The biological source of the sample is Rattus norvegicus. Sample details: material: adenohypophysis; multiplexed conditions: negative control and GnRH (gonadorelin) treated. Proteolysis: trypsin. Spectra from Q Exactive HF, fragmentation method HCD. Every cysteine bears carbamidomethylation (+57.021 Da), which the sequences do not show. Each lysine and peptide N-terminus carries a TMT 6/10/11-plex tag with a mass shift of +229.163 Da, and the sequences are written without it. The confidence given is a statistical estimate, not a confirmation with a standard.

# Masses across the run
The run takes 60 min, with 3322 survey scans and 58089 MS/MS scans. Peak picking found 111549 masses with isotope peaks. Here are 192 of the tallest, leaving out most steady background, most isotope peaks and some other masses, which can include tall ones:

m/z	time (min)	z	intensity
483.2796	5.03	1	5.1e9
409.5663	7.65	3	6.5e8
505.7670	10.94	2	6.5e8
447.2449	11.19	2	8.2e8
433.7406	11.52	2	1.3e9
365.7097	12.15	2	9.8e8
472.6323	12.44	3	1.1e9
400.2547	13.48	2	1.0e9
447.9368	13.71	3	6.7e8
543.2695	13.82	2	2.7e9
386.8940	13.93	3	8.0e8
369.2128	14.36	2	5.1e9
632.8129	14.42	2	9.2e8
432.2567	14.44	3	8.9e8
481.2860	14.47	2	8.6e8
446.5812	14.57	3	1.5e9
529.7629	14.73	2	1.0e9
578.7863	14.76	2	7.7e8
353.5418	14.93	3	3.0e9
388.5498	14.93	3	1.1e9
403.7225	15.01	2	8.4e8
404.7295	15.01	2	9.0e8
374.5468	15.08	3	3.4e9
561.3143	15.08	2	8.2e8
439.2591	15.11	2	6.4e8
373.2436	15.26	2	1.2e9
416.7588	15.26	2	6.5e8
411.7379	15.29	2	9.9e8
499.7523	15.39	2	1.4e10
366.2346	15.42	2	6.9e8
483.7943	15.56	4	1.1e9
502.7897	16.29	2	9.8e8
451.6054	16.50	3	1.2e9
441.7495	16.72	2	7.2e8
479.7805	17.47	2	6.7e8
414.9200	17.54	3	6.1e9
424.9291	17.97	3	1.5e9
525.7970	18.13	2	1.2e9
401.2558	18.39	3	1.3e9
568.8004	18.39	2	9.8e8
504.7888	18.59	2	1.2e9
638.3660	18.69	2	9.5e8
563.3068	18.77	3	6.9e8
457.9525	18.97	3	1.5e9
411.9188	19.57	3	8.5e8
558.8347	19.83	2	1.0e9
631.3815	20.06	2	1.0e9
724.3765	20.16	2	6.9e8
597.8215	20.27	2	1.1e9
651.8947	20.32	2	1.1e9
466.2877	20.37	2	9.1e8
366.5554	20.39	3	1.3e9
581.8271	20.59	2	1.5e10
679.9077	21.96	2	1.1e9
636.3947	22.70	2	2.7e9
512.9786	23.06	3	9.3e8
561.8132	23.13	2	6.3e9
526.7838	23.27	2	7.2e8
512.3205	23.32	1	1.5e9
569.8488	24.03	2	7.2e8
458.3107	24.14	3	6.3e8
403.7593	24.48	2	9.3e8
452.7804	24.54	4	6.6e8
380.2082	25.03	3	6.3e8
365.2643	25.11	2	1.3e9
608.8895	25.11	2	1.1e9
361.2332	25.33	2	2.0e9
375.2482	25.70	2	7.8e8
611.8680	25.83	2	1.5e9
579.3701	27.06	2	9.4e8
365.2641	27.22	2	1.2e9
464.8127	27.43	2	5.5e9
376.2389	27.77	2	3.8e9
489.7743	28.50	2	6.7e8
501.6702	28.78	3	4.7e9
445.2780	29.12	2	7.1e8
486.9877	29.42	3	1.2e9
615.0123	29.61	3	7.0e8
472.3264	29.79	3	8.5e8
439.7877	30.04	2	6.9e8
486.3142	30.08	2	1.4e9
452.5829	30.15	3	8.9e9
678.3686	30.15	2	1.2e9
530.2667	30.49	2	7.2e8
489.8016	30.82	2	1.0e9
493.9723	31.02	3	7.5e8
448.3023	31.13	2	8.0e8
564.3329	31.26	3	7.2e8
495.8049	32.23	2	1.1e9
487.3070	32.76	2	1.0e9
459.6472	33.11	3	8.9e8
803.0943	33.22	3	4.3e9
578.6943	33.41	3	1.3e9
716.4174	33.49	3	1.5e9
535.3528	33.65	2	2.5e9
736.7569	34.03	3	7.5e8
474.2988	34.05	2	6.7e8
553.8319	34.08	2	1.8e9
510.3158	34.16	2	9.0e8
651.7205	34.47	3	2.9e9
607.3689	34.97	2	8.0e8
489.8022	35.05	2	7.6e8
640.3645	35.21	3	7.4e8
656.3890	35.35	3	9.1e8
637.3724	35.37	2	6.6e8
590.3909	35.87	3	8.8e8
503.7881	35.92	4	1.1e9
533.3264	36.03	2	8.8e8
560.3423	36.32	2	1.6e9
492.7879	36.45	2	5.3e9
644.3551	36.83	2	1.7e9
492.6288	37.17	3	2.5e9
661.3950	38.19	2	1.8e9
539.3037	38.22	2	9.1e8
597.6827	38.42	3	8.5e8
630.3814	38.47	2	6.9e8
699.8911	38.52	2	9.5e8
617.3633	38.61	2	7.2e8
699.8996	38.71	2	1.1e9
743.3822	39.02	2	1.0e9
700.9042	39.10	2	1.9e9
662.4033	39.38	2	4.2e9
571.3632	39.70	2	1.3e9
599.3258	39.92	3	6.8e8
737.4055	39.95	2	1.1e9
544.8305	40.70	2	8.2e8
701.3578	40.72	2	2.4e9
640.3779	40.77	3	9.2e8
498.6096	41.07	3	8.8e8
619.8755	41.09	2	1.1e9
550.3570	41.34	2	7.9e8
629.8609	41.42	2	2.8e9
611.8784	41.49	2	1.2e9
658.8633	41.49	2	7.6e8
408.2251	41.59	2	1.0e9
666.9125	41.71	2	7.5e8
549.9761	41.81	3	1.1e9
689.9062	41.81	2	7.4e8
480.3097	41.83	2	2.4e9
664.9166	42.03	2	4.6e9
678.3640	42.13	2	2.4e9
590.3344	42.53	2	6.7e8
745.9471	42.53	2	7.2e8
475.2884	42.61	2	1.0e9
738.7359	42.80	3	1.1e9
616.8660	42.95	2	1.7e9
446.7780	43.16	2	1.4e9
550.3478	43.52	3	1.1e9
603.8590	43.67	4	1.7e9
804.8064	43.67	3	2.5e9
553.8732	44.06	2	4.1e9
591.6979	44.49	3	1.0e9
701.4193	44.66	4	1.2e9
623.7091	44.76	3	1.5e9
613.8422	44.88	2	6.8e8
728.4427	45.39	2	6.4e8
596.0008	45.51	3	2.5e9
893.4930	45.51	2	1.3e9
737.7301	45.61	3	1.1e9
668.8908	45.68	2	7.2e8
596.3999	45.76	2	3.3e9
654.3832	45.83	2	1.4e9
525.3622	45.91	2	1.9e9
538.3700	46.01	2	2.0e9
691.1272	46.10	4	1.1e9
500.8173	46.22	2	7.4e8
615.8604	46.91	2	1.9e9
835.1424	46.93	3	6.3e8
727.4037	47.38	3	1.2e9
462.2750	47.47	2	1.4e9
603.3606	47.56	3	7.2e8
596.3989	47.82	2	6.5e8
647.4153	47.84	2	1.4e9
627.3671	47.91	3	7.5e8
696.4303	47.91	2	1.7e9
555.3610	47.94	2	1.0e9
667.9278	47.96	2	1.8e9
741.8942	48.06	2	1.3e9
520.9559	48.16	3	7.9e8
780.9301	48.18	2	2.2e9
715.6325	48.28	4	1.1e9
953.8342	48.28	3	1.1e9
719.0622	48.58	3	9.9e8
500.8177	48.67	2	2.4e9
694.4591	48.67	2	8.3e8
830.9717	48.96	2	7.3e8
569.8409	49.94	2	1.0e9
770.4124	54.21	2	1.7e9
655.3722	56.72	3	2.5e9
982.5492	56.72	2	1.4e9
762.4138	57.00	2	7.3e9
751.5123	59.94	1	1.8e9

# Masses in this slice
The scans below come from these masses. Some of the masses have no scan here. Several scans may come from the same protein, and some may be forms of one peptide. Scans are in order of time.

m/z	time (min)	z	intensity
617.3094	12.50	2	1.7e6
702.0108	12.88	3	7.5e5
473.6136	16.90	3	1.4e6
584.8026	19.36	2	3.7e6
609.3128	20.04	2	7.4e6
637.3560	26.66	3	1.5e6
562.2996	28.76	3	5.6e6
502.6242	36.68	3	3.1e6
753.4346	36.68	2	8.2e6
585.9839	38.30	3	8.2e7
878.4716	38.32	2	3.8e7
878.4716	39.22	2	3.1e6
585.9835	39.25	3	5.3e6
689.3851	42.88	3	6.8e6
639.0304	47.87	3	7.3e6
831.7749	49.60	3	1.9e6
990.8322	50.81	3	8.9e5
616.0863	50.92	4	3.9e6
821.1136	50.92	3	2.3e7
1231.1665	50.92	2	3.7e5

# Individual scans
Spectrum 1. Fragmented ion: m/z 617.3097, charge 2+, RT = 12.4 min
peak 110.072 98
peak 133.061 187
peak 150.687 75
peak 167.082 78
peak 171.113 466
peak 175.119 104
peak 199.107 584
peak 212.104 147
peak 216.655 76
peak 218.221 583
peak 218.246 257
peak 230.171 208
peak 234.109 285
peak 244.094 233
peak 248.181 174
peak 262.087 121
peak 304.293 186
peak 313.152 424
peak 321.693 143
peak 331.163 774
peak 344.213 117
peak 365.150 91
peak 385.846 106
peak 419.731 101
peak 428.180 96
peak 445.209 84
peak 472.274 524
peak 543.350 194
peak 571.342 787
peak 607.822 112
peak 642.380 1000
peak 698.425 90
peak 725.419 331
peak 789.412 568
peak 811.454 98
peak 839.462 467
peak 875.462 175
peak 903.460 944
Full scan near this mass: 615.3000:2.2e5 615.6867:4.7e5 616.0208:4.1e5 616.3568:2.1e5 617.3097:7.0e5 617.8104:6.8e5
Fragment assignments:
mz,ion
133.061,y1 +N
234.109,y2 +T
331.163,y3 +P
445.209,y4 +N
344.213,b1 +N
472.274,b2 +Q
571.342,b3 +V
642.380,b4 +A
789.412,b5 +M[+15.9949]
903.460,b6 +N
313.152,y3-H2O
428.180,y4-NH3
725.419,b5-CH4SO
839.462,b6-CH4SO
543.350,a3
875.462,a6
171.113,VA internal
199.107,PT internal
212.104,NP internal
262.087,M[+15.9949]N internal
230.171,cleaved tag
Proposed sequence: NQVAM[+15.9949]NPTN
Estimated probability: 0.99

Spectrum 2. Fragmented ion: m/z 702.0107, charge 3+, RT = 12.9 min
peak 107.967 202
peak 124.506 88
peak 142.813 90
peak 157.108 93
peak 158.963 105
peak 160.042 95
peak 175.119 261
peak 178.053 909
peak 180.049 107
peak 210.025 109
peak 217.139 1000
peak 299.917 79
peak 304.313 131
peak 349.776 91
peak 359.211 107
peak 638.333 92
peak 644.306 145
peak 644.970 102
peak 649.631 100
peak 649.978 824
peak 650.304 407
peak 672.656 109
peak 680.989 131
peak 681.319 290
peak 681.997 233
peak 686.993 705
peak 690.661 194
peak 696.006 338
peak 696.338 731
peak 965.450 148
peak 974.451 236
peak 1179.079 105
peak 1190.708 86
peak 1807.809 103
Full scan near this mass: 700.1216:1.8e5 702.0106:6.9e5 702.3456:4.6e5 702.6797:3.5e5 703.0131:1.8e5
Fragment assignments: none made
Proposed sequence: unknown

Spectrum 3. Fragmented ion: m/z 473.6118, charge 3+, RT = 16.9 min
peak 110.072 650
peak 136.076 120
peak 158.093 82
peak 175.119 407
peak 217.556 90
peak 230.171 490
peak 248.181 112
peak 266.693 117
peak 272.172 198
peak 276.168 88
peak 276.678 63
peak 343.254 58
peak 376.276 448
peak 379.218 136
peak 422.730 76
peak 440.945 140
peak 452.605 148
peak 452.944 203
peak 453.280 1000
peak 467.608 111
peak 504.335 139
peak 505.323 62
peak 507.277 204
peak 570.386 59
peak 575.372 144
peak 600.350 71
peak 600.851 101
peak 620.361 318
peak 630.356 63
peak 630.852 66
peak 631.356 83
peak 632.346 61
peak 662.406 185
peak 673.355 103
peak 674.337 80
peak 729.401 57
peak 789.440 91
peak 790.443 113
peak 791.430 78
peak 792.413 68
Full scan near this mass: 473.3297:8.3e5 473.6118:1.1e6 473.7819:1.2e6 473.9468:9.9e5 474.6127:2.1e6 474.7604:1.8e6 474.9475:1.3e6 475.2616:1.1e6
Fragment assignments:
mz,ion
376.276,y1 +K
504.335,y2 +Q
575.372,y3 +A
662.406,y4 +S
507.277,b2 +NY
620.361,b3 +I
379.218,b4²⁺ +H
422.730,b5²⁺ +S
467.608,parent-H2O³⁺
110.072,imm H
136.076,imm Y
230.171,cleaved tag
Proposed sequence: NYIHSAQK
Estimated probability: 0.99

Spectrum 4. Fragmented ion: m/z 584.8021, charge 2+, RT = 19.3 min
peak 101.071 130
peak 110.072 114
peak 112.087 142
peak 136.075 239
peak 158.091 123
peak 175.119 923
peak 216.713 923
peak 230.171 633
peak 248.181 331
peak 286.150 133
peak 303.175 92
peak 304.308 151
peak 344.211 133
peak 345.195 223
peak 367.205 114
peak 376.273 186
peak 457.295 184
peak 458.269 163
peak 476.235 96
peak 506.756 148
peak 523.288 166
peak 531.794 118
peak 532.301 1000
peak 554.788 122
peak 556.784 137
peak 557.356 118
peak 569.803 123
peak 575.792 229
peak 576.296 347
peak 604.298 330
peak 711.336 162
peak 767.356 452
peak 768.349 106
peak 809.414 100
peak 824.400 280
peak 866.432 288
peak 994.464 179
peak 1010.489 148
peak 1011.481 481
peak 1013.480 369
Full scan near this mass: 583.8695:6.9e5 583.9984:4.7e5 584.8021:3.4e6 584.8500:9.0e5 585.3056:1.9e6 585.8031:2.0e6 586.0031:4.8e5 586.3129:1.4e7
Fragment assignments:
mz,ion
175.119,y1 +R
303.175,y2 +Q
824.400,y6
345.195,b1 +D
476.235,b2 +M
604.298,b3 +Q
767.356,b4 +Y
866.432,b5 +V
158.091,y1-NH3
286.150,y2-NH3
575.792,parent-H2O²⁺
576.296,parent-NH3²⁺
101.071,imm Q
112.087,imm R-NH3
136.075,imm Y
230.171,cleaved tag
Proposed sequence: DMQYVQR
Estimated probability: 0.99

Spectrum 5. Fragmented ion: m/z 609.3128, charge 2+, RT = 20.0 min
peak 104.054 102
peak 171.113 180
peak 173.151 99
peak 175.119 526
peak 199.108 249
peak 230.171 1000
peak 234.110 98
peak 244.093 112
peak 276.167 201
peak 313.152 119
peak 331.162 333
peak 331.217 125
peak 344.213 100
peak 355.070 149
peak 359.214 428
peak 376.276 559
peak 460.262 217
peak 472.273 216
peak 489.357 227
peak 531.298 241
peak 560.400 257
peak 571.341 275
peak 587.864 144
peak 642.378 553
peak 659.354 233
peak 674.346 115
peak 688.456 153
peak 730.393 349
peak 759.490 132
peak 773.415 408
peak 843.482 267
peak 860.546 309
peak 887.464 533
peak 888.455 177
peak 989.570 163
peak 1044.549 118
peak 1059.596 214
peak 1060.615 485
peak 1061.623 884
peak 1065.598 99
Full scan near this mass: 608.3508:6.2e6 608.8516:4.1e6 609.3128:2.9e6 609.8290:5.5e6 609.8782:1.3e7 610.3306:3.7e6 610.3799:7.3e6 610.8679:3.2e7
Compared with scan 1, this peptide measures about 15.99 Da lighter. Shared peaks include scan 1's b1, b2, b3, b4, y2 and y3. Shifted by that mass: scan 1's b5 to 773.415, b6 to 887.464.
Fragment assignments:
mz,ion
234.110,y2 +TN
331.162,y3 +P
344.213,b1 +N
472.273,b2 +Q
571.341,b3 +V
642.378,b4 +A
773.415,b5 +M
887.464,b6 +N
313.152,y3-H2O
104.054,imm M
230.171,cleaved tag
Proposed sequence: NQVAMNPTN
Estimated probability: 0.99

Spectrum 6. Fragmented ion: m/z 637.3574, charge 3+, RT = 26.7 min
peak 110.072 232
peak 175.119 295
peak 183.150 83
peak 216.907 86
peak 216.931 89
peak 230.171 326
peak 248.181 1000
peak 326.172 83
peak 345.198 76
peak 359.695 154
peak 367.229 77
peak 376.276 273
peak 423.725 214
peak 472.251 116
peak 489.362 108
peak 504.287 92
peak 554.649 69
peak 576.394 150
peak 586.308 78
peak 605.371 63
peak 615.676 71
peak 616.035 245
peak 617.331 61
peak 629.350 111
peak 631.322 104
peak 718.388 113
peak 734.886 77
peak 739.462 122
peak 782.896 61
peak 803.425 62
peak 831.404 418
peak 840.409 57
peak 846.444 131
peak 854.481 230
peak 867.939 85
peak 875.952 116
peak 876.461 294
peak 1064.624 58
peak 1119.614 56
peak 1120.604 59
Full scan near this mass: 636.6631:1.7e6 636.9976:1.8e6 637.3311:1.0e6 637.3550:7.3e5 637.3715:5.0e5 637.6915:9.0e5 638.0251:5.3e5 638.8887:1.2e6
Fragment assignments:
mz,ion
376.276,y1 +K
489.362,y2 +L
576.394,y3 +S
739.462,y4 +Y
854.481,y5 +D
1064.624,y7 +PI
367.229,b1 +H
504.287,b2 +H
718.388,b4 +VD
359.695,b4²⁺
846.444,b5 +Q
423.725,b5²⁺
472.251,b6²⁺ +P
586.308,b8²⁺ +ID
326.172,PID internal
110.072,imm H
230.171,cleaved tag
Proposed sequence: HHVDQPIDYSLK
Estimated probability: 0.99

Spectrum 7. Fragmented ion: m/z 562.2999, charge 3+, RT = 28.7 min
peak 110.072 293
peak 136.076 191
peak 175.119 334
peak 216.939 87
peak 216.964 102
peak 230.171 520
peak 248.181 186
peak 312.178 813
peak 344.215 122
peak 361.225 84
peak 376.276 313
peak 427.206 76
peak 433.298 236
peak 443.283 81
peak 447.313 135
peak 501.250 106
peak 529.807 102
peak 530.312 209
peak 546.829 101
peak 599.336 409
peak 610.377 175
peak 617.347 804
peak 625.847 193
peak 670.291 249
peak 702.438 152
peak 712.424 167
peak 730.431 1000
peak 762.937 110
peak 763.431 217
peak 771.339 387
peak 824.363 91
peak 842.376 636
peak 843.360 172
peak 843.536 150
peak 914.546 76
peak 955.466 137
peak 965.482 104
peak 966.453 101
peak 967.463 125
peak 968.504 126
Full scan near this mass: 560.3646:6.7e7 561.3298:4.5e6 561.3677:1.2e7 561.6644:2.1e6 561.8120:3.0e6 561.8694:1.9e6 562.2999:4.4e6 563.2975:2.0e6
Fragment assignments:
mz,ion
175.119,y1 +R
312.178,y2 +H
427.206,y3 +D
670.291,y5 +NE
771.339,y6 +T
842.376,y7 +A
955.466,y8 +I
344.215,b1 +N
443.283,b2 +V
530.312,b3 +S
617.347,b4 +S
730.431,b5 +L
914.546,b7 +IA
824.363,y7-H2O
599.336,b4-H2O
712.424,b5-H2O
702.438,a5
110.072,imm H
230.171,cleaved tag
Proposed sequence: NVSSLIATNEDHR
Estimated probability: 0.99

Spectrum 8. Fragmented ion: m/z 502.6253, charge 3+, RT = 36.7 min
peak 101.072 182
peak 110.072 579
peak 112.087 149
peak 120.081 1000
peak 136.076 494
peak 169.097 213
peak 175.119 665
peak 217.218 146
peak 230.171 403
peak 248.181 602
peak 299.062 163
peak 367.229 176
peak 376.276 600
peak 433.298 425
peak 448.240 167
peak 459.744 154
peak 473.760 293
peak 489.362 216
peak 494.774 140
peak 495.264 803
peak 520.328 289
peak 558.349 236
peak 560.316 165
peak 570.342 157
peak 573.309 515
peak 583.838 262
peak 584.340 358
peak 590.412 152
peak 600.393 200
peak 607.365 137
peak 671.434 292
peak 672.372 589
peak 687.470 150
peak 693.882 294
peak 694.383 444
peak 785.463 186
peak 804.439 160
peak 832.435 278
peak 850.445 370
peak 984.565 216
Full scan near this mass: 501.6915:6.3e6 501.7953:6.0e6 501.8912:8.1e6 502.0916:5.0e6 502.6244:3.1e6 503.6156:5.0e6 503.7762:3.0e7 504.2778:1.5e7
Fragment assignments:
mz,ion
376.276,y1 +K
433.298,y2 +G
520.328,y3 +S
607.365,y4 +S
573.309,b3 +DID
672.372,b4 +V
785.463,b5 +L
230.171,cleaved tag
Proposed sequence: DIDVLNSSGK
Estimated probability: 0.99

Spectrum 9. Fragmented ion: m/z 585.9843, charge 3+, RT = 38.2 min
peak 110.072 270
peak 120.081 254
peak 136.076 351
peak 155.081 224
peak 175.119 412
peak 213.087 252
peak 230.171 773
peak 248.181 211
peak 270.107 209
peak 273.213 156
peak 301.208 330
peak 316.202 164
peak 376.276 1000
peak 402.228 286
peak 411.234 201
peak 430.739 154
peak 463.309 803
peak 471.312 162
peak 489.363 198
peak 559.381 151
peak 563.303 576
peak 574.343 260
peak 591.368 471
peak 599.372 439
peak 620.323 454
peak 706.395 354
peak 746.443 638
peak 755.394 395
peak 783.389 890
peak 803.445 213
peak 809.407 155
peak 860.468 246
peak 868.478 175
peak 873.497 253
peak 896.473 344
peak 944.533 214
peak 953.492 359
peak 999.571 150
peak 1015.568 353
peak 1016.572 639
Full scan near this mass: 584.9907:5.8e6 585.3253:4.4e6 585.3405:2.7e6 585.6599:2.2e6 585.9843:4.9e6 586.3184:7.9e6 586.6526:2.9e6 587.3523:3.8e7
Fragment assignments:
mz,ion
376.276,y1 +K
463.309,y2 +S
591.368,y3 +Q
706.395,y4 +D
803.445,y5 +P
402.228,y5²⁺
860.468,y6 +G
430.739,y6²⁺
301.208,b1 +A
563.303,b3 +FN[+0.9840]
620.323,b4 +G
783.389,b5 +Y
896.473,b6 +L
953.492,b7 +G
574.343,y3-NH3
273.213,a1
755.394,a5
868.478,a6
155.081,GP internal
213.087,PD internal
270.107,GPD internal
120.081,imm F
136.076,imm Y
230.171,cleaved tag
Proposed sequence: AFN[+0.9840]GYLGPDQSK
Estimated probability: 0.98

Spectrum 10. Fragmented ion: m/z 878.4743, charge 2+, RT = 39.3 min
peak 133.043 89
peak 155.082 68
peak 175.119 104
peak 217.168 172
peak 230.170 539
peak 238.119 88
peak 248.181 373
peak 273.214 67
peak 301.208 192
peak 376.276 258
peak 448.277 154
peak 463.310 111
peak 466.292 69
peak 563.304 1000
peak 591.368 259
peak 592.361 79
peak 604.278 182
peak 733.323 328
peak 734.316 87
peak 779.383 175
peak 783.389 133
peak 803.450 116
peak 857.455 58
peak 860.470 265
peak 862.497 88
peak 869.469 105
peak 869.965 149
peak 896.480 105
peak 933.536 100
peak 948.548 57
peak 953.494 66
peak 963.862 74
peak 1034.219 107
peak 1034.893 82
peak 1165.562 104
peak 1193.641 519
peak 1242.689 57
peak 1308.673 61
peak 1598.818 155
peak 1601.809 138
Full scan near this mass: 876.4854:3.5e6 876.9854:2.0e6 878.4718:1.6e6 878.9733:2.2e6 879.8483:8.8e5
Same neutral mass as scan 9, at another charge. The peaks in common include that scan's b5, b6, b7, y1, y2, y3, y5 and y6.
Fragment assignments:
mz,ion
376.276,y1 +K
463.310,y2 +S
591.368,y3 +Q
803.450,y5 +PD
860.470,y6 +G
1193.641,y9 +GYL
1308.673,y10 +N[+0.9840]
301.208,b1 +A
448.277,b2 +F
563.304,b3 +N[+0.9840]
783.389,b5 +GY
896.480,b6 +L
953.494,b7 +G
273.214,a1
869.469,parent-H2O²⁺
869.965,parent-NH3²⁺
155.082,GP internal
230.170,cleaved tag
Proposed sequence: AFN[+0.9840]GYLGPDQSK
Estimated probability: 0.99

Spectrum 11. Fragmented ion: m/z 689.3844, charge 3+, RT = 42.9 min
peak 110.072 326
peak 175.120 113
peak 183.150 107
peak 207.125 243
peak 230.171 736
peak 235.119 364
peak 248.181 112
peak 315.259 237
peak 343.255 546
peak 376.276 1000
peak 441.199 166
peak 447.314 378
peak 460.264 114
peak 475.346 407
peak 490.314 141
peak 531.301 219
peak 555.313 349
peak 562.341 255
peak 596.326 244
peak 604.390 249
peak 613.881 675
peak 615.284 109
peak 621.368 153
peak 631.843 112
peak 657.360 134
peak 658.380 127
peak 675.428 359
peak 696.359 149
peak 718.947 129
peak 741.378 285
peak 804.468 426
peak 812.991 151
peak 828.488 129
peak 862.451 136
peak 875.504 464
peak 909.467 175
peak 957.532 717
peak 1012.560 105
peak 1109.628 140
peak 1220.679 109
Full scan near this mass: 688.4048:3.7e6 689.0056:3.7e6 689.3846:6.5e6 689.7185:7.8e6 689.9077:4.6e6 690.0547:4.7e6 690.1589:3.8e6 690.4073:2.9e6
Fragment assignments:
mz,ion
376.276,y1 +K
447.314,y2 +A
562.341,y3 +D
675.428,y4 +L
804.468,y5 +E
875.504,y6 +A
1012.560,y7 +H
1109.628,y8 +P
555.313,y8²⁺
862.451,y14²⁺
343.255,b1 +I
658.380,b4 +PMS
828.488,b6 +LG
957.532,b7 +E
596.326,b9²⁺ +PH
631.843,b10²⁺ +A
696.359,b11²⁺ +E
315.259,a1
207.125,PH-CO internal
235.119,PH internal
615.284,PMSLGE internal
110.072,imm H
230.171,cleaved tag
Proposed sequence: IPMSLGEPHAELDAK
Estimated probability: 0.99

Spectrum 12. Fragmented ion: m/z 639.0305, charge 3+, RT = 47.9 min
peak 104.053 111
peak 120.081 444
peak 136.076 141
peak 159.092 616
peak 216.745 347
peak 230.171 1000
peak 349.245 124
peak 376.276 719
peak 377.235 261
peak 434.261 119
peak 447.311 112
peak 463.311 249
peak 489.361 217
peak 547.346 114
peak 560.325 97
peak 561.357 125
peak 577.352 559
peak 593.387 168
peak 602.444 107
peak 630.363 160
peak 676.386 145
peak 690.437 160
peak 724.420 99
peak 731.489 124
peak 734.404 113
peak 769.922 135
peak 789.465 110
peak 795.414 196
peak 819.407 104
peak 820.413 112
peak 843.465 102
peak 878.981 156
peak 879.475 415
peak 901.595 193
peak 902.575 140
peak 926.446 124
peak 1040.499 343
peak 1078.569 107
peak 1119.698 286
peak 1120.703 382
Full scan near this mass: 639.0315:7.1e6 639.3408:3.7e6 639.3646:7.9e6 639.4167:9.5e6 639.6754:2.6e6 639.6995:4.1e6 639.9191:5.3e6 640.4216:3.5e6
Fragment assignments:
mz,ion
376.276,y1 +K
447.311,y2 +A
1078.569,y8
734.404,y11²⁺ +IYL
769.922,y12²⁺ +A
377.235,b1 +F
561.357,b3 +AI
724.420,b4 +Y
349.245,a1
120.081,imm F
136.076,imm Y
230.171,cleaved tag
Proposed sequence: FAIYLPPQAESAK, carrying a sodium ion in place of a proton (+21.982 Da) at an undetermined site
Estimated probability: 0.90

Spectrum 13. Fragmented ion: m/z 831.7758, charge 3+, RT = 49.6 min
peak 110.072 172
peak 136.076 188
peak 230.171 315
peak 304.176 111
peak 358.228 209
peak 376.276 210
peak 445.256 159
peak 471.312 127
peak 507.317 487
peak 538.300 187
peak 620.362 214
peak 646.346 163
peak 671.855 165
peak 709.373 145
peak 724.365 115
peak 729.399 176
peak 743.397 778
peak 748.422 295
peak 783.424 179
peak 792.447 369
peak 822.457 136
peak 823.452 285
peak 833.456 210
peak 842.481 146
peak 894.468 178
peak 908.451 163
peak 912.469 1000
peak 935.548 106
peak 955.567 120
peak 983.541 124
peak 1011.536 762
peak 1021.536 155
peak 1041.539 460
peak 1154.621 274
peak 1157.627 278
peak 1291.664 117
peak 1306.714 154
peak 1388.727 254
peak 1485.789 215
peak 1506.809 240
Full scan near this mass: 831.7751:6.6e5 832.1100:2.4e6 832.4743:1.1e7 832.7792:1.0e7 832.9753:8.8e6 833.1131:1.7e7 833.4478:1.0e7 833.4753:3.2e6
Fragment assignments:
mz,ion
376.276,y1 +K
748.422,y4 +PW[+31.9898]G
908.451,y5 +C
1021.536,y6 +L
792.447,b6
230.171,cleaved tag
Proposed sequence: SVSAFAPICNPVLCPW[+31.9898]GK
Estimated probability: 0.40

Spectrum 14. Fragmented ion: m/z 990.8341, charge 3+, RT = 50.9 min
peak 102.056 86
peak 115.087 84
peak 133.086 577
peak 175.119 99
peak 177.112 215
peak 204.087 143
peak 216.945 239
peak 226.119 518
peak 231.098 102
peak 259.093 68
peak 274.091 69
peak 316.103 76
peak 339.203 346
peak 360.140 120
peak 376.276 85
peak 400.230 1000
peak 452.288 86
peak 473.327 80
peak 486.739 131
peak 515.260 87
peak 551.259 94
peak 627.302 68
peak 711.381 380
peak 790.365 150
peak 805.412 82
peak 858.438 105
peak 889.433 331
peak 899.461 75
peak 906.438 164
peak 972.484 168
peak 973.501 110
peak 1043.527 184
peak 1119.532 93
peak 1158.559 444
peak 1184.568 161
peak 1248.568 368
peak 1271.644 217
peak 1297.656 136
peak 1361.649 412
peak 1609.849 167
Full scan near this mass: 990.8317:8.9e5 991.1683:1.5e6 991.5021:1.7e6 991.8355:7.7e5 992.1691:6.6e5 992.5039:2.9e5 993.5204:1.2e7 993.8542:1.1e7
Fragment assignments:
mz,ion
175.119,y1 +R
400.230,y3 +PQ
515.260,y4 +D
711.381,y6 +PV
858.438,y7 +F
972.484,y8 +N
486.739,y8²⁺
1043.527,y9 +A
1158.559,y10 +N[+0.9840]
1271.644,y11 +I
1609.849,y14 +PQL
805.412,y14²⁺
1297.656,y22²⁺
627.302,b3 +M[+15.9949]YS
790.365,b4 +Y
889.433,b5 +V
1119.532,b7 +TE
1248.568,b8 +E
1361.649,b9 +L
1184.568,b8-CH4SO
226.119,PQ internal
231.098,TE internal
259.093,EE internal
339.203,LPQ internal
360.140,TEE internal
452.288,LPQL internal
102.056,imm E
Proposed sequence: M[+15.9949]YSYVTEELPQLIN[+0.9840]ANFPVDPQR
Estimated probability: 0.98

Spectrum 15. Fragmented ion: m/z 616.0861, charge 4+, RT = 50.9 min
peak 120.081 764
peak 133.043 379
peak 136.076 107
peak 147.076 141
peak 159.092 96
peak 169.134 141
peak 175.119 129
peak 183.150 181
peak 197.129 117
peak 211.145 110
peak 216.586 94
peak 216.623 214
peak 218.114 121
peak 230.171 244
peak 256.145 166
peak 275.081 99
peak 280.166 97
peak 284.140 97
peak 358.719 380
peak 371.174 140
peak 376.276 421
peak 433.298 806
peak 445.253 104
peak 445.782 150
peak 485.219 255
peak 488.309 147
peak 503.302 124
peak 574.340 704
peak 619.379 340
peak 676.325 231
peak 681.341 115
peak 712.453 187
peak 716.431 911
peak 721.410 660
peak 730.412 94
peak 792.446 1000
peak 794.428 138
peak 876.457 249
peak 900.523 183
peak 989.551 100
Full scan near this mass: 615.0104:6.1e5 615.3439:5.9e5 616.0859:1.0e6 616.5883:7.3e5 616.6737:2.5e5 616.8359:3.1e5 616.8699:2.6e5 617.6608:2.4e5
Fragment assignments:
mz,ion
376.276,y1 +K
433.298,y2 +G
619.379,y3 +W
716.431,y4 +P
358.719,y4²⁺
876.457,y5 +C
989.551,y6 +L
503.302,b3 +SVS
574.340,b4 +A
721.410,b5 +F
792.446,b6 +A
169.134,PV-CO internal
183.150,PI-CO internal
197.129,PV internal
211.145,PI internal
256.145,PW-CO internal
275.081,CN internal
284.140,PW internal
371.174,PIC internal
485.219,PICN internal
681.341,PICNPV internal
120.081,imm F
133.043,imm C(cam)
159.092,imm W
230.171,cleaved tag
Proposed sequence: SVSAFAPICNPVLCPWGK
Estimated probability: 0.99

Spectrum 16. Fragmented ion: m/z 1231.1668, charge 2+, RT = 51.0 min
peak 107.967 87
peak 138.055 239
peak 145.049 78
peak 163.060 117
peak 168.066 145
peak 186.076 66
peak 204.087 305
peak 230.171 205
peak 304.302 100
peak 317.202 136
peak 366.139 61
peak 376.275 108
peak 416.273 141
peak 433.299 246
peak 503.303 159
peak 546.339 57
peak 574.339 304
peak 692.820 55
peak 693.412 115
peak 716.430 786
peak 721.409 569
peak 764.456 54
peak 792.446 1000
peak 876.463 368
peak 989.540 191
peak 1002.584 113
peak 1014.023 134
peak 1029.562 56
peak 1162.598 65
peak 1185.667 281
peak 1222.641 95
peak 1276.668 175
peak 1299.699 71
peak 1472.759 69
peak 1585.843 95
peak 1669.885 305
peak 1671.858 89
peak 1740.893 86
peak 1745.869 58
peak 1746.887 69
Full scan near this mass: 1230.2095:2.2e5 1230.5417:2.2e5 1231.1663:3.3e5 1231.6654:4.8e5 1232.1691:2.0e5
The same neutral mass as scan 15, at another charge and at about the same time. Recurring here: that scan's b4, b5, b6, y1, y2, y4, y5 and y6.
Fragment assignments:
mz,ion
376.275,y1 +K
433.299,y2 +G
716.430,y4 +PW
876.463,y5 +C
989.540,y6 +L
1185.667,y8 +PV
1299.699,y9 +N
1669.885,y12 +PIC
1740.893,y13 +A
317.202,b1 +S
416.273,b2 +V
503.303,b3 +S
574.339,b4 +A
721.409,b5 +F
792.446,b6 +A
1002.584,b8 +PI
1162.598,b9 +C
1276.668,b10 +N
1472.759,b12 +PV
1585.843,b13 +L
1745.869,b14 +C
693.412,a5
764.456,a6
1222.641,parent-NH3²⁺
230.171,cleaved tag
1746.887,b14+i
Proposed sequence: SVSAFAPICNPVLCPWGK
Estimated probability: 0.99

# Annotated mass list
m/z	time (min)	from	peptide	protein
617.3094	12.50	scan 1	NQVAM[+15.9949]NPTN	Hspa8 (or a close relative)
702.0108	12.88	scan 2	unlabelled	-
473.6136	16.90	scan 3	NYIHSAQK	Usp8
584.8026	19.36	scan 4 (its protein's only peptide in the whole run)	DMQYVQR	Zfp622l1 (rests on one peptide)
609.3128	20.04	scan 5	NQVAMNPTN	Hspa8 (or a close relative)
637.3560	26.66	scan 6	HHVDQPIDYSLK	Apc
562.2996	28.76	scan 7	NVSSLIATNEDHR	Apc
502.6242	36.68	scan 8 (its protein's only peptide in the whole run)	DIDVLNSSGK	Smarca1 (rests on one peptide)
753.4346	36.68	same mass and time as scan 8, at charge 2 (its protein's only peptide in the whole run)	DIDVLNSSGK	Smarca1 (rests on one peptide)
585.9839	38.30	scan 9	AFN[+0.9840]GYLGPDQSK	Esd
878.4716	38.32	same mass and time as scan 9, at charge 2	AFN[+0.9840]GYLGPDQSK	Esd
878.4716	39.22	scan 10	AFN[+0.9840]GYLGPDQSK	Esd
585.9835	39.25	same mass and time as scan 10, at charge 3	AFN[+0.9840]GYLGPDQSK	Esd
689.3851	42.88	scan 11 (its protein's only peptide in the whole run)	IPMSLGEPHAELDAK	Pih1d1 (rests on one peptide)
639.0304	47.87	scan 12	FAIYLPPQAESAK plus a sodium ion in place of a proton (+21.982 Da), site not determined	Esd
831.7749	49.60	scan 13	SVSAFAPICNPVLCPW[+31.9898]GK (only a guess)	Esd, if the peptide is right
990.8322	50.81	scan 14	M[+15.9949]YSYVTEELPQLIN[+0.9840]ANFPVDPQR	Esd
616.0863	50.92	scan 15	SVSAFAPICNPVLCPWGK	Esd
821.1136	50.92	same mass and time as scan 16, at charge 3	SVSAFAPICNPVLCPWGK	Esd
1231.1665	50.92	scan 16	SVSAFAPICNPVLCPWGK	Esd

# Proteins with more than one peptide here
- Scans 6 and 7: 2 peptides of Adenomatous polyposis coli protein (Apc, P70478). These scans cover residues 639-651 and 1169-1180 of its 2842 residues.
- Scans 9, 10, 12, 14, 15 and 16: 4 peptides of S-formylglutathione hydrolase (Esd, B0BNE5). These scans cover residues 32-44, 120-142, 168-185 and 187-198 of its 282 residues. Scan 13 may belong here too.